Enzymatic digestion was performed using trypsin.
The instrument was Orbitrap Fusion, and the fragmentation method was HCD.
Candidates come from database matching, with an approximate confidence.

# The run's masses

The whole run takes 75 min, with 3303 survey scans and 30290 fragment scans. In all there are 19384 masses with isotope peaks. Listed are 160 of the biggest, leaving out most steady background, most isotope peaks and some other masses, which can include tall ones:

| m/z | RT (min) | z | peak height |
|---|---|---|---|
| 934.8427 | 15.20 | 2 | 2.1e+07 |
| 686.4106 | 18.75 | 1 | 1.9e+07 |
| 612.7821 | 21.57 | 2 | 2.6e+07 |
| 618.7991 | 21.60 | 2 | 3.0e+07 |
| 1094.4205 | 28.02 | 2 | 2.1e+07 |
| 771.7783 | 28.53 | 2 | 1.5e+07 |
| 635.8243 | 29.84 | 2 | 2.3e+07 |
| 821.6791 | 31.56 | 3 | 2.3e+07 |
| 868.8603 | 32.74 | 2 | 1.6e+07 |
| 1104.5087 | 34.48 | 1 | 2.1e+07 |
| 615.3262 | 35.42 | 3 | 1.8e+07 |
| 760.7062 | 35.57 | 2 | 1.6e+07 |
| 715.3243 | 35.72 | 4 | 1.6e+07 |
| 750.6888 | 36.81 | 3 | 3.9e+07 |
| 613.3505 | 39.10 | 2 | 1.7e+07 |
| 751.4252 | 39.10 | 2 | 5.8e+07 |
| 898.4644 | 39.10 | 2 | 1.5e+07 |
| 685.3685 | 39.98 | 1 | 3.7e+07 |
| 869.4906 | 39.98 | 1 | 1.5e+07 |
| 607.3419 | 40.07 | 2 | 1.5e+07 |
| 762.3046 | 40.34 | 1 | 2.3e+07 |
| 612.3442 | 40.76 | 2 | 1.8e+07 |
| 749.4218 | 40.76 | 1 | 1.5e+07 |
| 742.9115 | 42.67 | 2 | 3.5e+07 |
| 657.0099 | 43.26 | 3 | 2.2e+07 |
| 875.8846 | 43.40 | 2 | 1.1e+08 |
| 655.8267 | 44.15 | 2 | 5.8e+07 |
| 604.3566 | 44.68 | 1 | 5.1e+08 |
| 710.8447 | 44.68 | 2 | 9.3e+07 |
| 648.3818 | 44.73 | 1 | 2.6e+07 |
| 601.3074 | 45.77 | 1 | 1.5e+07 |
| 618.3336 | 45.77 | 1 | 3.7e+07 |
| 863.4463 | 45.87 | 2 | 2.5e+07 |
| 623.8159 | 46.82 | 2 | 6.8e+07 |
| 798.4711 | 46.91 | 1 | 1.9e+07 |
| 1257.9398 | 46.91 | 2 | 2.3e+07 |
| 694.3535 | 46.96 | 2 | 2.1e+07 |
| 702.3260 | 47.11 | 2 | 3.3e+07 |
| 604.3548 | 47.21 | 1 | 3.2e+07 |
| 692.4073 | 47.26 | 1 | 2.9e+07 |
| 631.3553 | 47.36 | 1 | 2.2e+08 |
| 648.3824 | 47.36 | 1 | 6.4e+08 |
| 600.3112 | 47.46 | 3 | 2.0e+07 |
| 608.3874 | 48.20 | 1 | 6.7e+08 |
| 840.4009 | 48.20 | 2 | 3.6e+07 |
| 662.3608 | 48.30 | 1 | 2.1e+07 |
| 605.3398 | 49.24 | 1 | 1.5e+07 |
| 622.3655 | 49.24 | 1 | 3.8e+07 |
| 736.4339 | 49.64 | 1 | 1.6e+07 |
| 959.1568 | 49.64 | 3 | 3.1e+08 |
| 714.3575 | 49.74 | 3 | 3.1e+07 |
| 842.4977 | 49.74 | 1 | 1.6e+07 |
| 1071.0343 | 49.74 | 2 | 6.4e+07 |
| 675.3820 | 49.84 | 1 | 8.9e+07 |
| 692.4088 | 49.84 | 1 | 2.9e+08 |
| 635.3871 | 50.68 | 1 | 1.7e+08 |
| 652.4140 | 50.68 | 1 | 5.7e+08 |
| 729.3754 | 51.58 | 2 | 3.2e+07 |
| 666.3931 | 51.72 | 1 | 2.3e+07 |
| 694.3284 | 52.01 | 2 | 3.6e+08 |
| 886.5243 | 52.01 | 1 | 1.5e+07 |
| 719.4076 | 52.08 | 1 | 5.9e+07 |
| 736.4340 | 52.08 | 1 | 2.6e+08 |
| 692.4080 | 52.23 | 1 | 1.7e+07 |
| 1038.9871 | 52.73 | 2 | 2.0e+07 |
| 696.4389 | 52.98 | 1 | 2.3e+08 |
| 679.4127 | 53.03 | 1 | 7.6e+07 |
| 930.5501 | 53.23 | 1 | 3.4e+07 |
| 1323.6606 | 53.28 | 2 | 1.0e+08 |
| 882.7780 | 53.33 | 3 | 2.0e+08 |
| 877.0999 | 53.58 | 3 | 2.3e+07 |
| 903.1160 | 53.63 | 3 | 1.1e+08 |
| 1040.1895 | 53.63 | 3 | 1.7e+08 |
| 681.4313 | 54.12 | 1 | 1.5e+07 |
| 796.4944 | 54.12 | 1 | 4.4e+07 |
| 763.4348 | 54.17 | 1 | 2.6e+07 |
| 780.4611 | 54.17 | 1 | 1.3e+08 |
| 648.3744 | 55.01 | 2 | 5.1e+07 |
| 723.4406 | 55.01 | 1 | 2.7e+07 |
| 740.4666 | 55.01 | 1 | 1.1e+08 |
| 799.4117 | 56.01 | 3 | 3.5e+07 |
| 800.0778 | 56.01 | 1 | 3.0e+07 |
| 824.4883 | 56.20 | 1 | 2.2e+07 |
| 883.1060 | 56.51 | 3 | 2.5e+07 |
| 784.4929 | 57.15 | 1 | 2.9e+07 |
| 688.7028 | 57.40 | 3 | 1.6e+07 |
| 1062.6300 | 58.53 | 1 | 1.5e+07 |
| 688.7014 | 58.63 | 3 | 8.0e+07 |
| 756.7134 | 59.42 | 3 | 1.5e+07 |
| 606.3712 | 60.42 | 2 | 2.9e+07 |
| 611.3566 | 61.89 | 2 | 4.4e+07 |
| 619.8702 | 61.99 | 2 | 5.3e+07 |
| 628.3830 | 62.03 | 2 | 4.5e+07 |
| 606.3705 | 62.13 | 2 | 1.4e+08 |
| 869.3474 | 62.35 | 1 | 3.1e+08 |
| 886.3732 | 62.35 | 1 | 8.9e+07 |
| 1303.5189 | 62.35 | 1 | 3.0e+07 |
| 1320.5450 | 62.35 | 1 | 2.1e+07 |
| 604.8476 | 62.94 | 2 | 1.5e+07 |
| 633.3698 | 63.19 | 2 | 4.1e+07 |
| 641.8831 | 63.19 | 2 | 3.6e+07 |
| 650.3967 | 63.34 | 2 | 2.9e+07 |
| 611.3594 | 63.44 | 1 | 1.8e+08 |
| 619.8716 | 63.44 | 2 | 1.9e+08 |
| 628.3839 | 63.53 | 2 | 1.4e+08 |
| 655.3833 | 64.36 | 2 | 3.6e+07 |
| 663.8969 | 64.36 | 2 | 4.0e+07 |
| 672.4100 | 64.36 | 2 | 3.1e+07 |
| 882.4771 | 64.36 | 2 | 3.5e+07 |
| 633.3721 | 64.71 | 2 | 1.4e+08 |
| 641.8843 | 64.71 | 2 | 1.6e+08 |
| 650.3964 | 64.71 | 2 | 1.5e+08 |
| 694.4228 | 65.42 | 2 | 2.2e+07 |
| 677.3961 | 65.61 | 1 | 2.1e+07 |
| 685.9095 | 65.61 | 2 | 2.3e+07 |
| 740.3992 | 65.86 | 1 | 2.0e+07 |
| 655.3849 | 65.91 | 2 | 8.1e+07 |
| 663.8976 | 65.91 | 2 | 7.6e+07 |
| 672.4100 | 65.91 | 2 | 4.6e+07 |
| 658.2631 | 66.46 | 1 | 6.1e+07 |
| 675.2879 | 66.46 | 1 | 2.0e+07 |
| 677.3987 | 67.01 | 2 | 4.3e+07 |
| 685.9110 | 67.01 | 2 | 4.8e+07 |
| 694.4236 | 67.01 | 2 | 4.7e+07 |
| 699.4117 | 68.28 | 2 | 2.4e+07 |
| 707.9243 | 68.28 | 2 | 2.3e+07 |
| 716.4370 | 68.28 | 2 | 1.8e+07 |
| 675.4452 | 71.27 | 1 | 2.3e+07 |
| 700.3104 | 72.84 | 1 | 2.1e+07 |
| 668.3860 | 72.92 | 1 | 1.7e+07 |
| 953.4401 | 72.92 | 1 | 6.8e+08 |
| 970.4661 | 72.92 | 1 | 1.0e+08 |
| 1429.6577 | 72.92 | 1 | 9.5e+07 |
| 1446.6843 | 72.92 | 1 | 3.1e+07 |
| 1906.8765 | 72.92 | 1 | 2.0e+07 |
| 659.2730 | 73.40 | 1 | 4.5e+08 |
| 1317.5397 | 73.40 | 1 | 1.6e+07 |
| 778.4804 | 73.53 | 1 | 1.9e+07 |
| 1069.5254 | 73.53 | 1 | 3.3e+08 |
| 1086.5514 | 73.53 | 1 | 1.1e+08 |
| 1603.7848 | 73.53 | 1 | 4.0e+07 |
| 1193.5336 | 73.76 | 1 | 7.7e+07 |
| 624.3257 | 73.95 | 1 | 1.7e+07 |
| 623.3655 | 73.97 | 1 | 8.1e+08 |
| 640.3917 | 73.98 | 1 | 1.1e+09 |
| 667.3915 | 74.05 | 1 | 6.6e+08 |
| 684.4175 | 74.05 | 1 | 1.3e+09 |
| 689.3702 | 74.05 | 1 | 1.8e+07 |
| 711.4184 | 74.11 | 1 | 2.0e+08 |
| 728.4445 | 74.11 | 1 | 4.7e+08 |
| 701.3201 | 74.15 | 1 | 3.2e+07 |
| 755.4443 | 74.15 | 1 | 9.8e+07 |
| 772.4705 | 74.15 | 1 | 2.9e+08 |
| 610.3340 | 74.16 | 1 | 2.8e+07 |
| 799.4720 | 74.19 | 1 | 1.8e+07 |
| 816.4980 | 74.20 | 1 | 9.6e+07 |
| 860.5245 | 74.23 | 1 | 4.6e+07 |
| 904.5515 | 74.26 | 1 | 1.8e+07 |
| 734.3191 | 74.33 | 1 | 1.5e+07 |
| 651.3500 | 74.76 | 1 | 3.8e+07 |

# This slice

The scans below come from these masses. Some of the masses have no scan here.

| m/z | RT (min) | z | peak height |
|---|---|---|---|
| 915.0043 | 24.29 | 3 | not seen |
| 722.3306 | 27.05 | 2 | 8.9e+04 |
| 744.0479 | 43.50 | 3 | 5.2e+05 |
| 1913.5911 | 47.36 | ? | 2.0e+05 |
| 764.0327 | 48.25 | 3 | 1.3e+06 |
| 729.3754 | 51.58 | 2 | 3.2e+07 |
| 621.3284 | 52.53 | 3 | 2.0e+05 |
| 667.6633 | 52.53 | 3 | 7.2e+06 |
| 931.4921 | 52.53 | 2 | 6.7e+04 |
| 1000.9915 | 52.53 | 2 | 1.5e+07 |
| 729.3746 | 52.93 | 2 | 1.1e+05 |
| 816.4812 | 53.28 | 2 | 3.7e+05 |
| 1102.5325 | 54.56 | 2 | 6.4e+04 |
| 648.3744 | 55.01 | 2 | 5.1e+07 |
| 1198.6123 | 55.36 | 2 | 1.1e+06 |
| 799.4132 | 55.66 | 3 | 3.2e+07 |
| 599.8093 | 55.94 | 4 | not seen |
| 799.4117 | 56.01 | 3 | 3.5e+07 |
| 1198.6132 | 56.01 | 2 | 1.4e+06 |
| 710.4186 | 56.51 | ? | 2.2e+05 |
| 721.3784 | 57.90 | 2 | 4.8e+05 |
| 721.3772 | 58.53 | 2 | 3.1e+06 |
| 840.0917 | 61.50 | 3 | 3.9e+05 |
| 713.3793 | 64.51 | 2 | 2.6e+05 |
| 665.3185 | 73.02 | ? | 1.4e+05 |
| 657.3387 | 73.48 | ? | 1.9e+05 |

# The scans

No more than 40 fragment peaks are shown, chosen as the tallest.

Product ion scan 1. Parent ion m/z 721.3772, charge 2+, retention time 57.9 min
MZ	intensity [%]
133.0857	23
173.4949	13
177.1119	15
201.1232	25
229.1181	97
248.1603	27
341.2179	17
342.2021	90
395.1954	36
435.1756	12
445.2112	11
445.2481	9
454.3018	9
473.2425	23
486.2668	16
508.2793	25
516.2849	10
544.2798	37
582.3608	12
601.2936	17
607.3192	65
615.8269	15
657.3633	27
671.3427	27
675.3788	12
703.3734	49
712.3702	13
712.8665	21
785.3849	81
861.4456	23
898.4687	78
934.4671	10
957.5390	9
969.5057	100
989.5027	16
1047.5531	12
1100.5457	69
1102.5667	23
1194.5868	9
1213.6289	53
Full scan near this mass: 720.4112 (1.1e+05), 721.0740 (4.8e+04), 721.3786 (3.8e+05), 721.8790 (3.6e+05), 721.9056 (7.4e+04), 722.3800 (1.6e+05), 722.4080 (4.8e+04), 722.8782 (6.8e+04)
Possible sequences:
1. VELMALNYLM[Oxidation]TK (very strong)
Explained peaks:
y2	248.16
y3	395.20
y4	508.28
y5	671.34
y6	785.38
y7	898.47
y8	969.51
y9	1100.55
y10	1213.63
y10²⁺	607.32
b2	229.12
b3	342.20
b4	473.24
b5	544.28
b6	657.36
b8	934.47
b9	1047.55
b10	1194.59
a2	201.12
a4	445.25
a5	516.28
p-H2O²⁺	712.37
p-NH3²⁺	712.87
int ELMA	445.21

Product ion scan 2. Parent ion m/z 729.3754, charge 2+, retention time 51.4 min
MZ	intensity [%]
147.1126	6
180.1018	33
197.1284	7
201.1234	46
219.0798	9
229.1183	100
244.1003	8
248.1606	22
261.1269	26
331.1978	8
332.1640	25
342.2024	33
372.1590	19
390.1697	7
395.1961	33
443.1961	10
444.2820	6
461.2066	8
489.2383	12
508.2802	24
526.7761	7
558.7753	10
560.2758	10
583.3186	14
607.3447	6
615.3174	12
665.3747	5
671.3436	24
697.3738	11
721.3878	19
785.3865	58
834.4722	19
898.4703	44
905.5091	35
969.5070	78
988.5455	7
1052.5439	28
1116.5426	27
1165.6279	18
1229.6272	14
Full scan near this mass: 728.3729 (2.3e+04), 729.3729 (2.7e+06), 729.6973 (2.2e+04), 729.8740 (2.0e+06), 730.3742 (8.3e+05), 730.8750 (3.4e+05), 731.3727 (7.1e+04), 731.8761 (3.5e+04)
Compared with scan 1, this peptide measures about 16.00 Da heavier. The peaks in common include scan 1's b3, y2, y3, y4, y5, y6, y7 and y8. Shifted by that mass, divided by the ion's charge: that scan's b4 to 489.24, b5 to 560.28, y9 to 1116.54, y10 to 1229.63, y10²⁺ to 615.32.
Possible sequences:
1. VELM[Oxidation]ALNYLM[Oxidation]TK (very strong)
Explained peaks:
y1	147.11
y2	248.16
y3	395.20
y4	508.28
y5	671.34
y6	785.39
y7	898.47
y8	969.51
y9	1116.54
y9²⁺	558.78
y10	1229.63
y10²⁺	615.32
b2	229.12
b3	342.20
b4	489.24
b5	560.28
y3-CH4SO	331.20
y4-CH4SO	444.28
y5-CH4SO	607.34
y6-CH4SO	721.39
y7-CH4SO	834.47
y8-CH4SO	905.51
y9-CH4SO	1052.54
y9-CH4SO²⁺	526.78
y10-CH4SO	1165.63
y10-CH4SO²⁺	583.32
a2	201.12
p-CH4SO²⁺	697.37
int M[Oxidation]A	219.08
int LM[Oxidation]	261.13
int LM[Oxidation]A	332.16
int ELM[Oxidation]-H2O	372.16
int ELM[Oxidation]	390.17
int ELM[Oxidation]A	461.21

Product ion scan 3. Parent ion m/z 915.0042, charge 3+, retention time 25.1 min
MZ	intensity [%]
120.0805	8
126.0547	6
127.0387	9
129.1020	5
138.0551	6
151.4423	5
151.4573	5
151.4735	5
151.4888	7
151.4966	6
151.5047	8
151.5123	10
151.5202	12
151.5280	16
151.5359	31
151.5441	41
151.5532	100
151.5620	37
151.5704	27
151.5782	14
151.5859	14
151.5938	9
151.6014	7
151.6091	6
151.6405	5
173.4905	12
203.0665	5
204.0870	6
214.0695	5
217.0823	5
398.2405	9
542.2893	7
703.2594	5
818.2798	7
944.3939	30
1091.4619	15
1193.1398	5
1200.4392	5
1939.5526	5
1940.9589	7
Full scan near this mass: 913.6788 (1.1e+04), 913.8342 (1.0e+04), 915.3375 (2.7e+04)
Possible sequences:
1. GGDDKDDDEDDSGDDTFGDDDSGPGPK (weak)
Explained peaks:
y4	398.24
y6	542.29
y10	944.39
y11	1091.46
b7	703.26
b8	818.28
y1-H2O	129.10
immonium F	120.08

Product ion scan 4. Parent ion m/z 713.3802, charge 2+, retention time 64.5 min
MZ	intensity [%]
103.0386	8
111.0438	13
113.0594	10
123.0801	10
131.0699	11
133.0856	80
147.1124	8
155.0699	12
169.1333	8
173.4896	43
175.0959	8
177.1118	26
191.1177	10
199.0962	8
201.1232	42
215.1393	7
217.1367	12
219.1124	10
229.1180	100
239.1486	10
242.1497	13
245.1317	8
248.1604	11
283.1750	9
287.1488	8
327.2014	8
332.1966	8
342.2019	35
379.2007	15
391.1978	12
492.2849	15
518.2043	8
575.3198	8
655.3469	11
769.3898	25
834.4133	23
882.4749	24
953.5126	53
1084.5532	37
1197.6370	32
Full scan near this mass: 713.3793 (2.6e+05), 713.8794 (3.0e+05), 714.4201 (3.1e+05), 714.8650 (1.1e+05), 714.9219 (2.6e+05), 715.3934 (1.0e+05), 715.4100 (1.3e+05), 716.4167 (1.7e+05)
Against scan 1, this peptide measures about 15.99 Da lighter. The peaks in common include that scan's b2, b3 and y2. Moved by the same mass: scan 1's y3 to 379.20, y4 to 492.28, y5 to 655.35, y6 to 769.39, y7 to 882.47.
Possible sequences:
1. VELMALNYLMTK (very strong)
Explained peaks:
y1	147.11
y2	248.16
y3	379.20
y4	492.28
y5	655.35
y6	769.39
y7	882.47
y8	953.51
y9	1084.55
y10	1197.64
b2	229.12
b3	342.20
a2	201.12
int LM-CO	217.14
int LM	245.13
int LNY	391.20

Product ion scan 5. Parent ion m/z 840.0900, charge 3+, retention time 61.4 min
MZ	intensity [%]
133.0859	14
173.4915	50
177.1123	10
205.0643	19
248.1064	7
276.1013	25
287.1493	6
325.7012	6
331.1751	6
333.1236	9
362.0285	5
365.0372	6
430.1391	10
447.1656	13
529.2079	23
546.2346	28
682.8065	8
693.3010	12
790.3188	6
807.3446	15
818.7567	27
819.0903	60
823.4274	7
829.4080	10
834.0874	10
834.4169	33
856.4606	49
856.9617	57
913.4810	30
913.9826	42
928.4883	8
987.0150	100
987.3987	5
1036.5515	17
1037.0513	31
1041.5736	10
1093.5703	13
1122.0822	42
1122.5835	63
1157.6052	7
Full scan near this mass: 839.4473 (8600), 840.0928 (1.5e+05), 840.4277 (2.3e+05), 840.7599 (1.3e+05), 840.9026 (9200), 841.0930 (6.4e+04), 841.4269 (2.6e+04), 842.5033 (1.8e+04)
Possible sequences:
1. M[Oxidation]GAGNVFNPGQQFILYDAIYKR (strong)
Explained peaks:
y5²⁺	325.70
y7	928.49
y8	1041.57
y14²⁺	856.46
y15²⁺	913.48
y16²⁺	987.02
y17²⁺	1036.55
y18²⁺	1093.57
y19²⁺	1122.08
y20²⁺	1157.61
b2	205.06
b3	276.10
b4	333.12
b5	447.17
b6	546.23
b7	693.30
b8	807.34
b5-NH3	430.14
b6-NH3	529.21
b8-NH3	790.32
a3	248.11
p-CH4SO³⁺	818.76
p-H2O³⁺	834.09
p-NH3³⁺	834.42
p-CH4SO³⁺ isotope	819.09
y14²⁺ isotope	856.96
y15²⁺ isotope	913.98
y17²⁺ isotope	1037.05
y19²⁺ isotope	1122.58

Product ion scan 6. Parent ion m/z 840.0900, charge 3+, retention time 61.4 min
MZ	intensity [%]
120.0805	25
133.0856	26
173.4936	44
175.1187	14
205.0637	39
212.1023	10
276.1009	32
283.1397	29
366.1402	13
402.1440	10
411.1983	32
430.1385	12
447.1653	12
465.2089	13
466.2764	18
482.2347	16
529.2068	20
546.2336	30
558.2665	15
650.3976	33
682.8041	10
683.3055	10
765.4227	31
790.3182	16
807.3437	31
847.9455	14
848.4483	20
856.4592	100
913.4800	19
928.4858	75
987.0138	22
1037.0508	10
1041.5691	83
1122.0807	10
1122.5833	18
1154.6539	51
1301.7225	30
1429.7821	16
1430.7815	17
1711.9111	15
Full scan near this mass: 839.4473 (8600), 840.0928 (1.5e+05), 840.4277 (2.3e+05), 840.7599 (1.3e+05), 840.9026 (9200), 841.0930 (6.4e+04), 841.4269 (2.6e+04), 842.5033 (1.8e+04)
The same precursor as scan 5 and at about the same time. The peaks in common include that scan's b6, b8, y7, y8, y14²⁺, y15²⁺, y16²⁺ and y19²⁺.
Possible sequences:
1. M[Oxidation]GAGNVFNPGQQFILYDAIYKR (very strong)
Explained peaks:
y1	175.12
y3	466.28
y5	650.40
y6	765.42
y7	928.49
y8	1041.57
y9	1154.65
y10	1301.72
y11	1429.78
y14	1711.91
y14²⁺	856.46
y15²⁺	913.48
y16²⁺	987.01
y19²⁺	1122.08
b2	205.06
b3	276.10
b5	447.17
b6	546.23
b8	807.34
y14-NH3²⁺	847.95
b3-CH4SO	212.10
b5-NH3	430.14
b6-CH4SO	482.23
b6-NH3	529.21
b8-NH3	790.32
int PGQ	283.14
int PGQQ	411.20
int PGQQF	558.27
immonium F	120.08
y14-NH3²⁺ isotope	848.45
y19²⁺ isotope	1122.58
y11 isotope	1430.78

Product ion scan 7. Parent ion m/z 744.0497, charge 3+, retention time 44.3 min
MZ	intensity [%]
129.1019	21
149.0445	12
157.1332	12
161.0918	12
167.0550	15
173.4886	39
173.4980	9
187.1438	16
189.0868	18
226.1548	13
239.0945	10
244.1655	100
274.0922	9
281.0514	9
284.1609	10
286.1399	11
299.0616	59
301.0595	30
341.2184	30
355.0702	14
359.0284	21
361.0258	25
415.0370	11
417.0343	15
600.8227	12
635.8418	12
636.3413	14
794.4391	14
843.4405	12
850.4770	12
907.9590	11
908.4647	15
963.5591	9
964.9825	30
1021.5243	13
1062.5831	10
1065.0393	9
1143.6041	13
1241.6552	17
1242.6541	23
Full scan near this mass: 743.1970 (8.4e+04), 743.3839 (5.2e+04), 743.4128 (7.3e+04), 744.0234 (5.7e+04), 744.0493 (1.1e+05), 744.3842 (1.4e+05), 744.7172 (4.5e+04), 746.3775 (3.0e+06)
Possible sequences:
1. TSLNEEEGKVSYVYNKELK (strong)
Explained peaks:
y6	794.44
y9	1143.60
y14²⁺	843.44
y15²⁺	907.96
y16²⁺	964.98
y17²⁺	1021.52
y18²⁺	1065.04
b2	189.09
y1-H2O	129.10
b3-H2O	284.16
a2	161.09
y15²⁺ isotope	908.46

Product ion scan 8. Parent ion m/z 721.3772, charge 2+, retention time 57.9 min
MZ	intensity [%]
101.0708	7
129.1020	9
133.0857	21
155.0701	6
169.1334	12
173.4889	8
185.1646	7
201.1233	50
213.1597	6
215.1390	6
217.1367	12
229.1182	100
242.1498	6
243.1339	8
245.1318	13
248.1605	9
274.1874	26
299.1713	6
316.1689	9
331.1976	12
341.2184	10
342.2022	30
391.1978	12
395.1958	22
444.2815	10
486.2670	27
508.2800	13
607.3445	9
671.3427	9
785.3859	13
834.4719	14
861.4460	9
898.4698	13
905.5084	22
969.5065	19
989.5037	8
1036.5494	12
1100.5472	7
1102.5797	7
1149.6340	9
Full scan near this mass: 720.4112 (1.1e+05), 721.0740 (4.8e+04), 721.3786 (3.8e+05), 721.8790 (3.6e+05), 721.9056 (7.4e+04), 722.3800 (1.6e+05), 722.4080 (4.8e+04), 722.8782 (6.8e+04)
The same precursor as scan 1 and at about the same time. Shared peaks include that scan's y2, y3, y4, y5, y6, y7, y8 and y9.
Possible sequences:
1. VELMALNYLM[Oxidation]TK (very strong)
Explained peaks:
y2	248.16
y3	395.20
y4	508.28
y5	671.34
y6	785.39
y7	898.47
y8	969.51
y9	1100.55
b2	229.12
b3	342.20
y1-H2O	129.10
y3-CH4SO	331.20
y4-CH4SO	444.28
y5-CH4SO	607.34
y7-CH4SO	834.47
y8-CH4SO	905.51
y9-CH4SO	1036.55
y10-CH4SO	1149.63
a2	201.12
int EL-CO	215.14
int LM-CO	217.14
int EL	243.13
int LM	245.13
int ALN	299.17
int LMA	316.17
int LNY	391.20

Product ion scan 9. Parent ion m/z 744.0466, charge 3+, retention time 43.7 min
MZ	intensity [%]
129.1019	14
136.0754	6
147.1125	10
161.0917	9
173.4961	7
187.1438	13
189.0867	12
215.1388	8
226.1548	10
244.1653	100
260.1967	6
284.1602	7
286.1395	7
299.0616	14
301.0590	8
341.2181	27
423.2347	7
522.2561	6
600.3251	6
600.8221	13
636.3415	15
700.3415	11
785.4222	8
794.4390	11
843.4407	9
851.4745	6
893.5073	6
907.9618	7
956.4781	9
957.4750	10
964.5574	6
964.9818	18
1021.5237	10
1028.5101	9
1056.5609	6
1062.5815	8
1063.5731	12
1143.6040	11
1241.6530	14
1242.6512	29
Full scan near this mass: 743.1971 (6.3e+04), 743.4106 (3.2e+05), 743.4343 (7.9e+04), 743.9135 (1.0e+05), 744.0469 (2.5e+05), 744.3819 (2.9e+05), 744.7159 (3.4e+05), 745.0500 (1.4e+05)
The same precursor as scan 7. The peaks in common include that scan's b2, y6, y9, y14²⁺, y15²⁺, y16²⁺ and y17²⁺.
Possible sequences:
1. TSLNEEEGKVSYVYNKELK (very strong)
Explained peaks:
y1	147.11
y2	260.20
y6	794.44
y7	893.51
y8	1056.56
y9	1143.60
y14²⁺	843.44
y15²⁺	907.96
y16²⁺	964.98
y17²⁺	1021.52
b2	189.09
y1-H2O	129.10
b3-H2O	284.16
a2	161.09
immonium Y	136.08
Probable co-eluting peptide: TIAHNSLLIYDPK/2 at m/z 742.91, with b2 215.14, y2 244.17, b4 423.23, y4 522.26, y9 1062.58, b11 1241.65

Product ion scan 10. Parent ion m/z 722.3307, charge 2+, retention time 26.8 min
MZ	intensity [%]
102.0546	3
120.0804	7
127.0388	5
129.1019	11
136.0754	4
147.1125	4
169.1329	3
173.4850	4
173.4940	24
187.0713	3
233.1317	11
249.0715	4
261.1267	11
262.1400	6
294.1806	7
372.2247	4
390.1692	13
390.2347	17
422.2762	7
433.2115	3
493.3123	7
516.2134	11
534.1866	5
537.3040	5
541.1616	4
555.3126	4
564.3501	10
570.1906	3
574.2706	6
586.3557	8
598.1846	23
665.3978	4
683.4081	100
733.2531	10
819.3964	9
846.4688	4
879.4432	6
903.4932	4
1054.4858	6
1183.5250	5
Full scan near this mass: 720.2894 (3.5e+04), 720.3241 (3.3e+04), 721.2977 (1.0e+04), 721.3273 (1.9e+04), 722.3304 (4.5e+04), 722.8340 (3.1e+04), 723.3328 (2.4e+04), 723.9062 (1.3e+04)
Possible sequences:
1. M[Oxidation]LEC[Trioxidation]GYPPVKDK (strong)
Explained peaks:
y1	147.11
y2	262.14
y3	390.23
y5	586.36
y6	683.41
y7	846.47
y8	903.49
y9	1054.49
y10	1183.53
b2	261.13
b3	390.17
b4	541.16
b5	598.18
y1-H2O	129.10
y3-H2O	372.22
y6-H2O	665.40
b5-CH4SO	534.19
a2	233.13
a5	570.19
int PPV	294.18
int PPVK	422.28
int PPVKD	537.30
immonium E	102.05
immonium Y	136.08

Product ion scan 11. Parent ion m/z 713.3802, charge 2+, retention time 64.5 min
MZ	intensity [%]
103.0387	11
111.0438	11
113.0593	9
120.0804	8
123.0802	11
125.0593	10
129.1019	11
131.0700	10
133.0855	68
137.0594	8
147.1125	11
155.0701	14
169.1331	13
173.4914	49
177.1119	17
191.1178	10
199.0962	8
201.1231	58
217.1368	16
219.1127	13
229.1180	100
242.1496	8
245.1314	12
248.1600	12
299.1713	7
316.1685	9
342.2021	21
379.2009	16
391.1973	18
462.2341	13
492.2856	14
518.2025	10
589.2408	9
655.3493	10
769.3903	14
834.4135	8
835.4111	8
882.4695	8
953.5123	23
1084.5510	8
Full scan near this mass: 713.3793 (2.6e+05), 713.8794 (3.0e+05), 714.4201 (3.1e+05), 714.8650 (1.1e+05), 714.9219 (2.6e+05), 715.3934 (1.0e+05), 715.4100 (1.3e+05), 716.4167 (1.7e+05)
The same precursor as scan 4 and at about the same time. Recurring here: scan 4's y2, y3, y4, y5, y6, y7, y8 and y9.
Possible sequences:
1. VELMALNYLMTK (very strong)
Explained peaks:
y1	147.11
y2	248.16
y3	379.20
y4	492.29
y5	655.35
y6	769.39
y7	882.47
y8	953.51
y9	1084.55
b2	229.12
b3	342.20
y1-H2O	129.10
a2	201.12
int LM-CO	217.14
int LM	245.13
int ALN	299.17
int LMA	316.17
int LNY	391.20
int ALNY	462.23

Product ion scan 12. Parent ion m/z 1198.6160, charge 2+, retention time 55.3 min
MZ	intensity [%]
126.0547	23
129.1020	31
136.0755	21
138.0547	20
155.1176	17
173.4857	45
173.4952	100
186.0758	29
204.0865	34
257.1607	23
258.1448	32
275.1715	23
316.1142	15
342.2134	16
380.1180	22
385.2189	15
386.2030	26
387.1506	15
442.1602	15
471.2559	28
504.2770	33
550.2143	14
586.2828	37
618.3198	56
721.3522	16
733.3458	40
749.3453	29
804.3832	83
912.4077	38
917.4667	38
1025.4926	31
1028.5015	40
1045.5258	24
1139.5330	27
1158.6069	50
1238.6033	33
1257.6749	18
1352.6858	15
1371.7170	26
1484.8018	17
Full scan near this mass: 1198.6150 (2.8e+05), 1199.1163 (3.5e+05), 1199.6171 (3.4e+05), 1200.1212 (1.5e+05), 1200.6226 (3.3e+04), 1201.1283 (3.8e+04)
Possible sequences:
1. KAAAEDYYLNVIQIADNTQQK (very strong)
Explained peaks:
y2	275.17
y4	504.28
y5	618.32
y6	733.35
y7	804.38
y8	917.47
y9	1045.53
y10	1158.61
y11	1257.67
y12	1371.72
y13	1484.80
b4	342.21
b5	471.26
b6	586.28
b7	749.35
b8	912.41
b9	1025.49
b10	1139.53
b11	1238.60
y1-H2O	129.10
y2-H2O	257.16
y2-NH3	258.14
y3-H2O	385.22
y3-NH3	386.20
y9-NH3	1028.50
a7	721.35
int AED	316.11
int AAED	387.15
int DYY	442.16
immonium Y	136.08

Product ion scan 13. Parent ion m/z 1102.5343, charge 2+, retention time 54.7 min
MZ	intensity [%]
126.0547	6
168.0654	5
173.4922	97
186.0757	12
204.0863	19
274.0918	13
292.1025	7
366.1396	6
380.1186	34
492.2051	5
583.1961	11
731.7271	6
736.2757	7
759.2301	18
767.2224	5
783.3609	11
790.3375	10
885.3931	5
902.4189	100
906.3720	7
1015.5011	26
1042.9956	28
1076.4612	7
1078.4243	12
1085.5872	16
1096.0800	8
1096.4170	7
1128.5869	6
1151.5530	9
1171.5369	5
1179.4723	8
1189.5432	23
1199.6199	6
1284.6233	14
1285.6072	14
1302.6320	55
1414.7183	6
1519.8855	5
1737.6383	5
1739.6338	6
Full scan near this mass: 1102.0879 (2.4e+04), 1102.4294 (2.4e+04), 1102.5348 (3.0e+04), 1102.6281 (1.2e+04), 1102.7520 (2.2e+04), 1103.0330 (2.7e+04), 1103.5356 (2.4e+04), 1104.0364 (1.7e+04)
Possible sequences:
1. NGDSGM[Oxidation]LVNTALLPDAANSNIT (weak)
Explained peaks:
y9	902.42
y10	1015.50
y11	1128.59
y12	1199.62
y14	1414.72
b8	790.34
b11	1076.46
b12	1189.54
b13	1302.63
y9-NH3	885.39
b12-H2O	1171.54
b13-H2O	1284.62
b13-NH3	1285.61

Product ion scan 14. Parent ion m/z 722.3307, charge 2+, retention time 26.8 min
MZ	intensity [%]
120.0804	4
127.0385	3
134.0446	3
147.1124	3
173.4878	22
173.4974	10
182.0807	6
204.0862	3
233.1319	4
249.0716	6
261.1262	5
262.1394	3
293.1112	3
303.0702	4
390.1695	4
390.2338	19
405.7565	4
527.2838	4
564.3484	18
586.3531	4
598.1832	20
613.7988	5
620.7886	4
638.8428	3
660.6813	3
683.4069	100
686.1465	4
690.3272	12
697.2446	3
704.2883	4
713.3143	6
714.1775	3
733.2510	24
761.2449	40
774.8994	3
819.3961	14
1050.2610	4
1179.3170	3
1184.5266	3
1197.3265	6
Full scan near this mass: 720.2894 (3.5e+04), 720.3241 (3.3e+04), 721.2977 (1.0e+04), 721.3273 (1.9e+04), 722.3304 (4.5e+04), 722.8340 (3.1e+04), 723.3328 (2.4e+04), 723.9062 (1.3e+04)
The same precursor as scan 10 and at about the same time. Shared peaks include scan 10's b2, b3, b5, y1, y2, y3, y5 and y6.
Possible sequences:
1. M[Oxidation]LEC[Trioxidation]GYPPVKDK (strong)
Explained peaks:
y1	147.11
y2	262.14
y3	390.23
y5	586.35
y6	683.41
b2	261.13
b3	390.17
b5	598.18
b6	761.24
b6-CH4SO	697.24
a2	233.13
a6	733.25
p-CH4SO²⁺	690.33
p-H2O²⁺	713.31

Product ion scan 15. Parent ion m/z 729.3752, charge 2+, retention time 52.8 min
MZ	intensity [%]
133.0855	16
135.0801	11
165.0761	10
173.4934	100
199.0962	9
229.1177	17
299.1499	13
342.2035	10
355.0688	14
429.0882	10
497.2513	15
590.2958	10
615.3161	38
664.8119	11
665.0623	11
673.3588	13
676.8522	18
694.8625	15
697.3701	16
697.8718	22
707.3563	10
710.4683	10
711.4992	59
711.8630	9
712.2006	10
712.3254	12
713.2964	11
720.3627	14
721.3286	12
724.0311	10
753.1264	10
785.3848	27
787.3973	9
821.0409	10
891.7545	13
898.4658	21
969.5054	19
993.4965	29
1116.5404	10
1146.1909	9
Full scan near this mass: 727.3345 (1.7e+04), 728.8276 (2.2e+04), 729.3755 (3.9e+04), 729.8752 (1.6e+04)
Same precursor as scan 2. Recurring here: scan 2's b2, b3, y6, y7, y8, y9 and y10²⁺.
Possible sequences:
1. VELM[Oxidation]ALNYLM[Oxidation]TK (very strong)
Explained peaks:
y6	785.38
y7	898.47
y8	969.51
y9	1116.54
y10²⁺	615.32
b2	229.12
b3	342.20
b6	673.36
b7	787.40
p-CH4SO²⁺	697.37
p-H2O²⁺	720.36
p-CH4SO²⁺ isotope	697.87

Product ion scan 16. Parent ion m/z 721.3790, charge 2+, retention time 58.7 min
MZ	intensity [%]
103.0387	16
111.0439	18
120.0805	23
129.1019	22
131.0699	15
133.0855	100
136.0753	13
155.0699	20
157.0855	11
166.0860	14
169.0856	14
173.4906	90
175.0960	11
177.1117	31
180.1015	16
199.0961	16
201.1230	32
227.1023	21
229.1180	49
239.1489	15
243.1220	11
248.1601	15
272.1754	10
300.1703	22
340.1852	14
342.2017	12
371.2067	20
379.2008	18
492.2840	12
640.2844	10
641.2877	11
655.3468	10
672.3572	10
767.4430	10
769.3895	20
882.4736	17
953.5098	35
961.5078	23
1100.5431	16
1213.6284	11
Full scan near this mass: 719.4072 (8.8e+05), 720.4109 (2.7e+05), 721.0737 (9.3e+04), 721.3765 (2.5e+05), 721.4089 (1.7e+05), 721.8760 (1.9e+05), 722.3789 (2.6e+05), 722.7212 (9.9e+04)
Same precursor as scan 1. A modification may sit on another residue here, which would move the fragments between the two sites. Shared peaks include that scan's b2, b3, y2, y9 and y10.
Possible sequences:
1. VELM[Oxidation]ALNYLMTK (very strong)
Explained peaks:
y2	248.16
y3	379.20
y4	492.28
y5	655.35
y6	769.39
y7	882.47
y8	953.51
y9	1100.54
y10	1213.63
b2	229.12
b3	342.20
y1-H2O	129.10
a2	201.12
immonium Y	136.08

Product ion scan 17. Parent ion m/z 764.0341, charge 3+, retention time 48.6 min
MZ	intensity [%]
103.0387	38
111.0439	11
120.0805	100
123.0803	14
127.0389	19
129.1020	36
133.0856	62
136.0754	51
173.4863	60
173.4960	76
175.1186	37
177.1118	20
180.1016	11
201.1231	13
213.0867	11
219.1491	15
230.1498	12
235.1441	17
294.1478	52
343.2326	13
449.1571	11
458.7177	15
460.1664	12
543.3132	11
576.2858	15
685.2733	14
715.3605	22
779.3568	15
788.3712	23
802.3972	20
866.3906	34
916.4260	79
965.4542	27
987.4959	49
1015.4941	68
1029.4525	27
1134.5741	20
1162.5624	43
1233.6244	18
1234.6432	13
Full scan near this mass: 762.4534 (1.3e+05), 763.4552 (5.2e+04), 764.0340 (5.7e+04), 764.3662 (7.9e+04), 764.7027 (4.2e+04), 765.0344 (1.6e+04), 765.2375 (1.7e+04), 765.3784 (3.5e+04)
Possible sequences:
1. GRNFTPDAGVFVYSGDEAIM[Oxidation]K (strong)
Explained peaks:
y2	294.15
y7	779.36
y8	866.39
y9	1029.45
b5	576.29
b7	788.37
b9	916.43
b9²⁺	458.72
b10	1015.49
b11	1162.56
y1-H2O	129.10
y2-CH4SO	230.15
y3-CH4SO	343.23
y5-CH4SO	543.31
y7-CH4SO	715.36
y8-CH4SO	802.40
y9-CH4SO	965.45
a10	987.50
a11	1134.57
int PD	213.09
immonium F	120.08
immonium Y	136.08

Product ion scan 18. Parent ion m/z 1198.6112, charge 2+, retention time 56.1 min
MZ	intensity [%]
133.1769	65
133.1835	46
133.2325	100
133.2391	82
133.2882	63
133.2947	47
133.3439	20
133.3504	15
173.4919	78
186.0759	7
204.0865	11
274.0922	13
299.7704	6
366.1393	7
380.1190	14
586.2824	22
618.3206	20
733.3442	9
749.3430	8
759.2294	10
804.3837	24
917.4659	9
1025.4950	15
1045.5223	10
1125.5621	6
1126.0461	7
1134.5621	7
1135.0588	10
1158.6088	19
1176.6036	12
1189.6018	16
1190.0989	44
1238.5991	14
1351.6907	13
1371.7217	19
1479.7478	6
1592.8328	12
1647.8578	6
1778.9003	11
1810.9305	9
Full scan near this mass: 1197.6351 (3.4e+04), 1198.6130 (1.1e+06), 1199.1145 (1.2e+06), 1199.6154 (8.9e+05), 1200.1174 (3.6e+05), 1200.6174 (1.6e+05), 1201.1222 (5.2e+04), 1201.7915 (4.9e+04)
Same precursor as scan 12. Shared peaks include that scan's b11, y5, y6, y7, y8, y9, y10 and y12.
Possible sequences:
1. KAAAEDYYLNVIQIADNTQQK (very strong)
Explained peaks:
y5	618.32
y6	733.34
y7	804.38
y8	917.47
y9	1045.52
y10	1158.61
y12	1371.72
y14	1647.86
y15	1810.93
y20²⁺	1134.56
b6	586.28
b7	749.34
b9	1025.50
b11	1238.60
b12	1351.69
b13	1479.75
b14	1592.83
b16	1778.90
b20²⁺	1125.56
y20-NH3²⁺	1126.05
p-H2O²⁺	1189.60
p-NH3²⁺	1190.10
y20²⁺ isotope	1135.06

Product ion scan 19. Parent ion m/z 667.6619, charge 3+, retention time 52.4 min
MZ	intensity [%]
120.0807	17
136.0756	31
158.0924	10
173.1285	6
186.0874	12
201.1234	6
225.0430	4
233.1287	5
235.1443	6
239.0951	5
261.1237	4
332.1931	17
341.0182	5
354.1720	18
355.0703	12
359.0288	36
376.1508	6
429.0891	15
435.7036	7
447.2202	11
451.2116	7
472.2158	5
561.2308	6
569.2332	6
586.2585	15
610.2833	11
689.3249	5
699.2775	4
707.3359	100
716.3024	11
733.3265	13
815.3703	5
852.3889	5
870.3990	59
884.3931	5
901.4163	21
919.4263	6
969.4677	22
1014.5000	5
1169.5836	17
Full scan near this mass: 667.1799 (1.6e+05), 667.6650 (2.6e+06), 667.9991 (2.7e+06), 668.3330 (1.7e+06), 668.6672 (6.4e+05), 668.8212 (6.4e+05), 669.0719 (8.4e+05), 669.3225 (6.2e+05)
Possible sequences:
1. NAGTQNFVSIVYPYDGQK (very strong)
Explained peaks:
y3	332.19
y4	447.22
y5	610.28
y6	707.34
y6²⁺	354.17
y7	870.40
y7²⁺	435.70
y8	969.47
y10	1169.58
b2	186.09
b5	472.22
b6	586.26
b7	733.33
b9	919.43
y6-H2O	689.32
y7-H2O	852.39
b6-NH3	569.23
b7-NH3	716.30
b8-NH3	815.37
b9-H2O	901.42
b10-H2O	1014.50
a2	158.09
int SI-CO	173.13
int SI	201.12
int YP-CO	233.13
int YP	261.12
int PYD	376.15
int PYDGQ	561.23
immonium F	120.08
immonium Y	136.08

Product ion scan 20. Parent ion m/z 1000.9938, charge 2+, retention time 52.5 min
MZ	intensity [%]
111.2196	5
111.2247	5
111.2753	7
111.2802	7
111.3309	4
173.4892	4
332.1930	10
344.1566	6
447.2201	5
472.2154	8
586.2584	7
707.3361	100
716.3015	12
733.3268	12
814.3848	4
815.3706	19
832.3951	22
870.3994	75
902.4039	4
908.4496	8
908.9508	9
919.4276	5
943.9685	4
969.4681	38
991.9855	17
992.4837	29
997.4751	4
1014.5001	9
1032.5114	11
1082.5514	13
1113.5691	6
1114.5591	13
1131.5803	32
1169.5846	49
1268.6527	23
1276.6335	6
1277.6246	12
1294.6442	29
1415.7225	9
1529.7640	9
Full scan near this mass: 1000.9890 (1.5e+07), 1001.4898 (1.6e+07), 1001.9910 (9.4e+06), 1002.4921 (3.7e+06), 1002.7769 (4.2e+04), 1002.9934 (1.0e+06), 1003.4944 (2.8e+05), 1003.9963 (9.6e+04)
The same neutral mass as scan 19, in a different charge state and at about the same time. Recurring here: scan 19's b7, b9, y3, y4, y6, y7, y8 and y10.
Possible sequences:
1. NAGTQNFVSIVYPYDGQK (very strong)
Explained peaks:
y3	332.19
y4	447.22
y6	707.34
y7	870.40
y8	969.47
y9	1082.55
y10	1169.58
y11	1268.65
y12	1415.72
y13	1529.76
y16²⁺	908.45
y17²⁺	943.97
b4	344.16
b5	472.22
b6	586.26
b7	733.33
b8	832.40
b9	919.43
b10	1032.51
b11	1131.58
b12	1294.64
b7-NH3	716.30
b8-H2O	814.38
b8-NH3	815.37
b9-NH3	902.40
b10-H2O	1014.50
b11-H2O	1113.57
b11-NH3	1114.56
b12-H2O	1276.63
b12-NH3	1277.62
p-H2O²⁺	991.99
p-NH3²⁺	992.48
y16²⁺ isotope	908.95

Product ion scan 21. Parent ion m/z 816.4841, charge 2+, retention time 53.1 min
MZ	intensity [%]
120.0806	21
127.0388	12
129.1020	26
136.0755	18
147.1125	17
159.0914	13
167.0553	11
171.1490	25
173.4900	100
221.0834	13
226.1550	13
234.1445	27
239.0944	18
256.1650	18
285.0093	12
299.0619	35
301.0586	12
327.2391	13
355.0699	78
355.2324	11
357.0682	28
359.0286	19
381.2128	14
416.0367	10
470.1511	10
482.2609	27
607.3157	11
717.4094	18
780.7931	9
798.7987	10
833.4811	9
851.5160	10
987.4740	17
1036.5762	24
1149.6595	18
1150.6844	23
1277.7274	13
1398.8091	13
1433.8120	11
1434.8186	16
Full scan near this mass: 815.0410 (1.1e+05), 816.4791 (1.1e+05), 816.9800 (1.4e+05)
Possible sequences:
1. VVGVQLADRIVTFSK (very strong)
Explained peaks:
y1	147.11
y2	234.14
y3	381.21
y4	482.26
y9	1036.58
y10	1149.66
y11	1277.73
y13	1433.81
y13²⁺	717.41
b3	256.17
b4	355.23
b11	1150.68
b13	1398.81
y1-H2O	129.10
y7-NH3	833.48
a2	171.15
a4	327.24
immonium F	120.08
y13 isotope	1434.82

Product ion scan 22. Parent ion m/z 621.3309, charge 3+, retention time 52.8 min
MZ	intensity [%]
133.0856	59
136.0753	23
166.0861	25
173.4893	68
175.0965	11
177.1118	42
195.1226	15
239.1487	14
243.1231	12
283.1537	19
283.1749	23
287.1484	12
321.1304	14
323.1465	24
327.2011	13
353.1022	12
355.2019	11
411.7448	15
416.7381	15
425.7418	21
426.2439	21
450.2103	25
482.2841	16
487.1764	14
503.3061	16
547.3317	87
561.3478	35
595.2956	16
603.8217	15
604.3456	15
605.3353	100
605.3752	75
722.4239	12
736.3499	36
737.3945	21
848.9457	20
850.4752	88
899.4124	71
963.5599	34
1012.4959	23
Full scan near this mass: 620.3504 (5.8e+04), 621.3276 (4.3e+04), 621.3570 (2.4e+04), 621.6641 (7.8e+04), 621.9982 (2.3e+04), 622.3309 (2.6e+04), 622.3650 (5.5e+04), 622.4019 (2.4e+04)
Possible sequences:
1. TIAHNSLLIYDPKETF (strong)
Explained peaks:
y1	166.09
y6	736.35
y7	899.41
y7²⁺	450.21
y8	1012.50
b7	737.39
b8	850.48
b8²⁺	425.74
b9	963.56
b9²⁺	482.28
b15²⁺	848.95
b8-H2O²⁺	416.74
int AHN	323.15
immonium Y	136.08
b8²⁺ isotope	426.24

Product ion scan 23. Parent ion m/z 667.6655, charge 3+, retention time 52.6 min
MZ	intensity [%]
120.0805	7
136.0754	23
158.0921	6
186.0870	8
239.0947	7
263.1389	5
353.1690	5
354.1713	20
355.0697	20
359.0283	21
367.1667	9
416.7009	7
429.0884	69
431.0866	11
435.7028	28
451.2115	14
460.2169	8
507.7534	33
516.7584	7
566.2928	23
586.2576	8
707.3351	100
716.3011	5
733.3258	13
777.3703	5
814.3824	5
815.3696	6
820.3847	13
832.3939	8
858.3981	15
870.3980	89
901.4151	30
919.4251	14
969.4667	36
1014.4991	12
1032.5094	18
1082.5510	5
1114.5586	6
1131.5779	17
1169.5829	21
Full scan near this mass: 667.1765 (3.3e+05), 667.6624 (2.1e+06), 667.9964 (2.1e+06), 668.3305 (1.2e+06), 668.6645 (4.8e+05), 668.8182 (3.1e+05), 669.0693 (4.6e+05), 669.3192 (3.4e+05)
The same neutral mass as scan 20, in a different charge state and at about the same time. Shared peaks include that scan's b9, b10, b11, y6, y7, y8, y9 and y10.
Possible sequences:
1. NAGTQNFVSIVYPYDGQK (strong)
Explained peaks:
y6	707.34
y6²⁺	354.17
y7	870.40
y7²⁺	435.70
y8	969.47
y9	1082.55
y10	1169.58
b2	186.09
b6	586.26
b7	733.33
b8	832.39
b9	919.43
b10	1032.51
b11	1131.58
b7-NH3	716.30
b8-H2O	814.38
b8-NH3	815.37
b9-H2O	901.42
b10-H2O	1014.50
b11-NH3	1114.56
a2	158.09
int VY	263.14
immonium F	120.08
immonium Y	136.08

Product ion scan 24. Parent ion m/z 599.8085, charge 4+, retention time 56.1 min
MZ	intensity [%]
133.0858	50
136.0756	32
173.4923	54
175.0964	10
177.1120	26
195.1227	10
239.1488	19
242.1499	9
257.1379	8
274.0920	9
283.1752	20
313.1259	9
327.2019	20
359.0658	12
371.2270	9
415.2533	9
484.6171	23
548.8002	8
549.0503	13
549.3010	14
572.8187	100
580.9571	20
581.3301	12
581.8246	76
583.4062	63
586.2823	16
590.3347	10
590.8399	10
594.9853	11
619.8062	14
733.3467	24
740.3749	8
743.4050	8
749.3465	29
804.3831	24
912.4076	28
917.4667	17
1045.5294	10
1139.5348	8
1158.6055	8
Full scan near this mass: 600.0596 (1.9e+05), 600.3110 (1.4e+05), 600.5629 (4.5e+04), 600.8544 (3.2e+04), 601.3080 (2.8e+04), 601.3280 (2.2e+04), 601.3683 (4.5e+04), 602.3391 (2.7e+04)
The same neutral mass as scan 18, in a different charge state and at about the same time. The peaks in common include scan 18's b6, b7, y6, y7, y8, y9 and y10.
Possible sequences:
1. KAAAEDYYLNVIQIADNTQQK (strong)
Explained peaks:
y6	733.35
y7	804.38
y8	917.47
y9	1045.53
y10	1158.61
b6	586.28
b7	749.35
b8	912.41
b10	1139.53
b11²⁺	619.81
b13²⁺	740.37
int LNV	327.20
immonium Y	136.08

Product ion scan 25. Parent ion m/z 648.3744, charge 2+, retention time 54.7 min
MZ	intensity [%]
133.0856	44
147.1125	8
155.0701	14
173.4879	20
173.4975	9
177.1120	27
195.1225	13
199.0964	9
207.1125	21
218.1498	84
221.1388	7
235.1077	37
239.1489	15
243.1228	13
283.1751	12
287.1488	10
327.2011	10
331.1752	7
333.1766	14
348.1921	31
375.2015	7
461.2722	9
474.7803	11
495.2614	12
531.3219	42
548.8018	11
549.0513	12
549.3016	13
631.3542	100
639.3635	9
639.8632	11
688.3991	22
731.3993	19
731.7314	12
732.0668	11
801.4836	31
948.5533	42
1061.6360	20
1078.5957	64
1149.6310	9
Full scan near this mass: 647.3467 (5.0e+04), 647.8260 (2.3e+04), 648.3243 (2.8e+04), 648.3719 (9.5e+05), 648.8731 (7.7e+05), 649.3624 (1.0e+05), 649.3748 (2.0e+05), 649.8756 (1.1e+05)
Possible sequences:
1. SFLFLNLKDAK (very strong)
Explained peaks:
y1	147.11
y2	218.15
y3	333.18
y4	461.27
y6	688.40
y7	801.48
y8	948.55
y8²⁺	474.78
y9	1061.64
y9²⁺	531.32
b2	235.11
b3	348.19
b4	495.26
b9	1078.60
b10	1149.63
a2	207.11
p-H2O²⁺	639.36
p-NH3²⁺	639.86
int FLN	375.20

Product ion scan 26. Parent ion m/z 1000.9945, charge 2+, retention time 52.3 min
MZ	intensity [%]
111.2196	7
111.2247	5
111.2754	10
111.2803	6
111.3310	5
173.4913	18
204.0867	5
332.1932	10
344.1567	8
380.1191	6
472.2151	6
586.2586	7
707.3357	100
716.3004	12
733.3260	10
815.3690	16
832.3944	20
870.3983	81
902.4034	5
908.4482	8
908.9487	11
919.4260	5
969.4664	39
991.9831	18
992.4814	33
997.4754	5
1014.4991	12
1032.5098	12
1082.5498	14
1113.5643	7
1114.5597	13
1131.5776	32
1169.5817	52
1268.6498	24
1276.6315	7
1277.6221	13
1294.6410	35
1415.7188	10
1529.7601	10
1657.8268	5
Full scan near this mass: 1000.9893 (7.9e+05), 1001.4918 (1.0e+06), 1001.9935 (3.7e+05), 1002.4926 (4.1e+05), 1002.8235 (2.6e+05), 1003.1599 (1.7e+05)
The same neutral mass as scan 23, in a different charge state and at about the same time. Shared peaks include scan 23's b9, b10, b11, y6, y7, y8, y9 and y10.
Possible sequences:
1. NAGTQNFVSIVYPYDGQK (very strong)
Explained peaks:
y3	332.19
y6	707.34
y7	870.40
y8	969.47
y9	1082.55
y10	1169.58
y11	1268.65
y12	1415.72
y13	1529.76
y14	1657.83
y16²⁺	908.45
b4	344.16
b5	472.22
b6	586.26
b7	733.33
b8	832.39
b9	919.43
b10	1032.51
b11	1131.58
b12	1294.64
b7-NH3	716.30
b8-NH3	815.37
b9-NH3	902.40
b10-H2O	1014.50
b11-H2O	1113.56
b11-NH3	1114.56
b12-H2O	1276.63
b12-NH3	1277.62
p-H2O²⁺	991.98
p-NH3²⁺	992.48
y16²⁺ isotope	908.95

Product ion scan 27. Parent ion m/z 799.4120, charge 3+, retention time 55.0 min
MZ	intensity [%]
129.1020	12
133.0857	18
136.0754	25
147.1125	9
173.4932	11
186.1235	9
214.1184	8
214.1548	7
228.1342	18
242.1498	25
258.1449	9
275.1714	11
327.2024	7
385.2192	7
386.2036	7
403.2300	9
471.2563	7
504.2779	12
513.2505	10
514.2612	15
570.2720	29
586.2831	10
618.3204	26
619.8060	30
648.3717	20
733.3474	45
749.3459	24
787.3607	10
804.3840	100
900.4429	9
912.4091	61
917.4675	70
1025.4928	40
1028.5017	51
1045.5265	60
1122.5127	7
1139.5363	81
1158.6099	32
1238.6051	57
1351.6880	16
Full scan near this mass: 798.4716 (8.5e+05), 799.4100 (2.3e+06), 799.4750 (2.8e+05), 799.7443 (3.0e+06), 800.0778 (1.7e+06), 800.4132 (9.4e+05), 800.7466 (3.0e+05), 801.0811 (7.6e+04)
Same neutral mass as scan 12, in a different charge state and at about the same time. Shared peaks include that scan's y2, y4, y5, y6, y7, y8, y9 and y10.
Possible sequences:
1. KAAAEDYYLNVIQIADNTQQK (very strong)
Explained peaks:
y1	147.11
y2	275.17
y3	403.23
y4	504.28
y5	618.32
y6	733.35
y7	804.38
y8	917.47
y9	1045.53
y10	1158.61
b5	471.26
b6	586.28
b7	749.35
b8	912.41
b9	1025.49
b9²⁺	513.25
b10	1139.54
b10²⁺	570.27
b11	1238.61
b11²⁺	619.81
b12	1351.69
y1-H2O	129.10
y2-NH3	258.14
y3-H2O	385.22
y3-NH3	386.20
y7-NH3	787.36
y8-NH3	900.44
y9-NH3	1028.50
y9-H2O²⁺	514.26
b10-NH3	1122.51
int NV-CO	186.12
int NV	214.12
int IQ-CO	214.15
int LN	228.13
int IQ	242.15
int LNV	327.20
immonium Y	136.08

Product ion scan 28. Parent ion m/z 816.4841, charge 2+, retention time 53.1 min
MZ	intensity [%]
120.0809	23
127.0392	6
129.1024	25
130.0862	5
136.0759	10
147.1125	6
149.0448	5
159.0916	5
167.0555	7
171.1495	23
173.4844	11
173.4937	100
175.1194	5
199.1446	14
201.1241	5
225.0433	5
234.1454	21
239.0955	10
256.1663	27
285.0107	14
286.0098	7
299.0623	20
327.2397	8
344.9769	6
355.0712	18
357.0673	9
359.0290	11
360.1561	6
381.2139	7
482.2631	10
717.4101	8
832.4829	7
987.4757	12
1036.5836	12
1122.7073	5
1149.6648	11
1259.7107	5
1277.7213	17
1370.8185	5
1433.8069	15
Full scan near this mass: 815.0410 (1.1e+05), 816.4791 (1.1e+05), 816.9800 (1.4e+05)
Same precursor as scan 21 and at about the same time. Shared peaks include that scan's y2, y3, y4, y9, y10, y11, y13 and y13²⁺.
Possible sequences:
1. VVGVQLADRIVTFSK (very strong)
Explained peaks:
y1	147.11
y2	234.15
y3	381.21
y4	482.26
y9	1036.58
y10	1149.66
y11	1277.72
y13	1433.81
y13²⁺	717.41
b2	199.14
b3	256.17
y1-H2O	129.10
y1-NH3	130.09
y11-H2O	1259.71
a2	171.15
immonium F	120.08

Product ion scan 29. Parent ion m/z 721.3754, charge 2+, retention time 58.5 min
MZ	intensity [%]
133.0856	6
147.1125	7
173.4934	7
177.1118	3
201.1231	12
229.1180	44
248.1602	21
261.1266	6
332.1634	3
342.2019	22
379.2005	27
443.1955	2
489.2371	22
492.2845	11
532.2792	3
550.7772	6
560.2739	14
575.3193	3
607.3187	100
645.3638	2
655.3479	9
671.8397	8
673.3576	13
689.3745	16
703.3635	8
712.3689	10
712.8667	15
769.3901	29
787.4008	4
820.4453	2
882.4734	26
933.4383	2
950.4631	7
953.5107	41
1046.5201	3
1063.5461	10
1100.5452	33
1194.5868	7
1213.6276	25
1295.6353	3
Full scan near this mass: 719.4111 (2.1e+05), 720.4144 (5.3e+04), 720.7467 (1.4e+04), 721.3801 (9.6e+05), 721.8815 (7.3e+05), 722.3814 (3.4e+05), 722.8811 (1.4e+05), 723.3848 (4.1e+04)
The same precursor as scan 1. A modification may sit on another residue here, which would move the fragments between the two sites. Recurring here: scan 1's b2, b3, b10, y2, y9, y10 and y10²⁺.
Possible sequences:
1. VELM[Oxidation]ALNYLMTK (very strong)
Explained peaks:
y1	147.11
y2	248.16
y3	379.20
y4	492.28
y5	655.35
y6	769.39
y7	882.47
y8	953.51
y9	1100.55
y9²⁺	550.78
y10	1213.63
y10²⁺	607.32
y11²⁺	671.84
b2	229.12
b3	342.20
b4	489.24
b5	560.27
b6	673.36
b7	787.40
b8	950.46
b9	1063.55
b10	1194.59
b11	1295.64
y10-CH4SO²⁺	575.32
b8-NH3	933.44
b9-NH3	1046.52
a2	201.12
a5	532.28
a6	645.36
p-CH4SO²⁺	689.37
p-H2O²⁺	712.37
p-NH3²⁺	712.87
int LM[Oxidation]	261.13
int LM[Oxidation]A	332.16

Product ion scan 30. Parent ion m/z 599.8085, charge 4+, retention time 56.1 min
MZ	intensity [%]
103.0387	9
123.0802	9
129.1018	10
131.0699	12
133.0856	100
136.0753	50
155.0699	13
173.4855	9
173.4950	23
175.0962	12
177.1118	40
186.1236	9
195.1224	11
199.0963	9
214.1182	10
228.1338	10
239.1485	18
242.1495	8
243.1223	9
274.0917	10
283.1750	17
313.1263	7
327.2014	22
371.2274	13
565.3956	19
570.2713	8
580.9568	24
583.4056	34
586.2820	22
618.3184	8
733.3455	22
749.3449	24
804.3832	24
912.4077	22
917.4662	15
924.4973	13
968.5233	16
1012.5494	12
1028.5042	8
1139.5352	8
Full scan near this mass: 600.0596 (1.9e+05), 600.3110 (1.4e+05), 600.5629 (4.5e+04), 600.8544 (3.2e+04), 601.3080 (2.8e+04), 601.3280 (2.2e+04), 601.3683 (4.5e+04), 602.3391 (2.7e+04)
The same precursor as scan 24 and at about the same time. The peaks in common include that scan's b6, b7, b8, b10, y6, y7 and y8.
Possible sequences:
1. KAAAEDYYLNVIQIADNTQQK (strong)
Explained peaks:
y5	618.32
y6	733.35
y7	804.38
y8	917.47
b6	586.28
b7	749.34
b8	912.41
b10	1139.54
b10²⁺	570.27
y1-H2O	129.10
y9-NH3	1028.50
int AAA	214.12
int LNV	327.20
immonium Y	136.08

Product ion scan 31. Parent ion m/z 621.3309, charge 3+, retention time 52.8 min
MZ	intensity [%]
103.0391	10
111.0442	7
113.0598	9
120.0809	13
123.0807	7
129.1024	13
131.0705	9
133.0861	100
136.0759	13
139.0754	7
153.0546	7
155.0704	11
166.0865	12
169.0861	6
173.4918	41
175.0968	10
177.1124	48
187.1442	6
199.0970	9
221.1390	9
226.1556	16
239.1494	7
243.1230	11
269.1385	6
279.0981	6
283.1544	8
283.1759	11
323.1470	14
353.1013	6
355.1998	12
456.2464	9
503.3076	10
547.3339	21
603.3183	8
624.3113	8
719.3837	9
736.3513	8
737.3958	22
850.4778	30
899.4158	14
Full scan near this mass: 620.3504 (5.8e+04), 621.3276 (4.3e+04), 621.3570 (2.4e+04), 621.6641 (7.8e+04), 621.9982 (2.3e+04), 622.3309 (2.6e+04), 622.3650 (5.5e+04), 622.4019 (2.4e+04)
The same precursor as scan 22 and at about the same time. Recurring here: scan 22's b7, b8, y1, y6 and y7.
Possible sequences:
1. TIAHNSLLIYDPKETF (strong)
Explained peaks:
y1	166.09
y6	736.35
y7	899.42
b6	624.31
b7	737.40
b8	850.48
y5-H2O	603.32
b7-H2O	719.38
a2	187.14
int AHN	323.15
int PKE	355.20
int PKET	456.25
immonium F	120.08
immonium Y	136.08

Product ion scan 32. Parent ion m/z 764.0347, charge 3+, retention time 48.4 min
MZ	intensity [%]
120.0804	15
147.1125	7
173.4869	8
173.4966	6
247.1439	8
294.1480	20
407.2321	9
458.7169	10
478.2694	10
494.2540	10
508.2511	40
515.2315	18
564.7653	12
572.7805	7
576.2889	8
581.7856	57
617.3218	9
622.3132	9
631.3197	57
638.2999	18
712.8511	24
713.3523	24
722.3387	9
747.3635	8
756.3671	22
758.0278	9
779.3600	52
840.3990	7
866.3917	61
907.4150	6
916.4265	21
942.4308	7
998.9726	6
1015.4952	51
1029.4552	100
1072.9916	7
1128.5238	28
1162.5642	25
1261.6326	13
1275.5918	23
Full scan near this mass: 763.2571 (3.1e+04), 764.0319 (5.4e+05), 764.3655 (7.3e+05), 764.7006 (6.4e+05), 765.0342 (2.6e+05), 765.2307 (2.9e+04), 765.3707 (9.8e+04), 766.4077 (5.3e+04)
The same precursor as scan 17 and at about the same time. Shared peaks include scan 17's b9, b9²⁺, b10, b11, y2, y7, y8 and y9.
Possible sequences:
1. GRNFTPDAGVFVYSGDEAIM[Oxidation]K (very strong)
Explained peaks:
y1	147.11
y2	294.15
y3	407.23
y4	478.27
y6	722.34
y7	779.36
y8	866.39
y9	1029.46
y9²⁺	515.23
y10	1128.52
y10²⁺	564.77
y11	1275.59
y11²⁺	638.30
b5	576.29
b9	916.43
b9²⁺	458.72
b10	1015.50
b10²⁺	508.25
b11	1162.56
b11²⁺	581.79
b12	1261.63
b12²⁺	631.32
b13²⁺	712.85
b14²⁺	756.37
b18²⁺	942.43
b19²⁺	998.97
b11-H2O²⁺	572.78
b12-H2O²⁺	622.31
b14-H2O²⁺	747.36
p-H2O³⁺	758.03
int VF	247.14
immonium F	120.08
b13²⁺ isotope	713.35

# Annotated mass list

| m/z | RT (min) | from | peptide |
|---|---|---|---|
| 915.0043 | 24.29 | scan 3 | GGDDKDDDEDDSGDDTFGDDDSGPGPK (uncertain) |
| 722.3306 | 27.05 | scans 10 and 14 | M[Oxidation]LEC[Trioxidation]GYPPVKDK |
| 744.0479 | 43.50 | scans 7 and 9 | TSLNEEEGKVSYVYNKELK |
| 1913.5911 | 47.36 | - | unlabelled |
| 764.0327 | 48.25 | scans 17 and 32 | GRNFTPDAGVFVYSGDEAIM[Oxidation]K |
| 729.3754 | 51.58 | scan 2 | VELM[Oxidation]ALNYLM[Oxidation]TK |
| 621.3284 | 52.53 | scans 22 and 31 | TIAHNSLLIYDPKETF |
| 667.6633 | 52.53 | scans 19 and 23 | NAGTQNFVSIVYPYDGQK |
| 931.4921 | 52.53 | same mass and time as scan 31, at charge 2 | TIAHNSLLIYDPKETF |
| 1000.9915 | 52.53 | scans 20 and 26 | NAGTQNFVSIVYPYDGQK |
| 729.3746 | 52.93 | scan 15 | VELM[Oxidation]ALNYLM[Oxidation]TK |
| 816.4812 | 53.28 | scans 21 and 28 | VVGVQLADRIVTFSK |
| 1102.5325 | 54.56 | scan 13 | NGDSGM[Oxidation]LVNTALLPDAANSNIT (uncertain) |
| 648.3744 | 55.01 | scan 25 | SFLFLNLKDAK |
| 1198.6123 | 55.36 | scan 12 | KAAAEDYYLNVIQIADNTQQK |
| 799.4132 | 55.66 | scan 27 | KAAAEDYYLNVIQIADNTQQK |
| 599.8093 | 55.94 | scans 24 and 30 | KAAAEDYYLNVIQIADNTQQK |
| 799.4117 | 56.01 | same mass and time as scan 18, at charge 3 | KAAAEDYYLNVIQIADNTQQK |
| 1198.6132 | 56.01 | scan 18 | KAAAEDYYLNVIQIADNTQQK |
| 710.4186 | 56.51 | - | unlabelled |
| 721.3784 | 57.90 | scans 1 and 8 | VELMALNYLM[Oxidation]TK |
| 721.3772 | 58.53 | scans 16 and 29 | VELM[Oxidation]ALNYLMTK |
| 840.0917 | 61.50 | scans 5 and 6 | M[Oxidation]GAGNVFNPGQQFILYDAIYKR |
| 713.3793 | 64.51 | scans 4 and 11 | VELMALNYLMTK |
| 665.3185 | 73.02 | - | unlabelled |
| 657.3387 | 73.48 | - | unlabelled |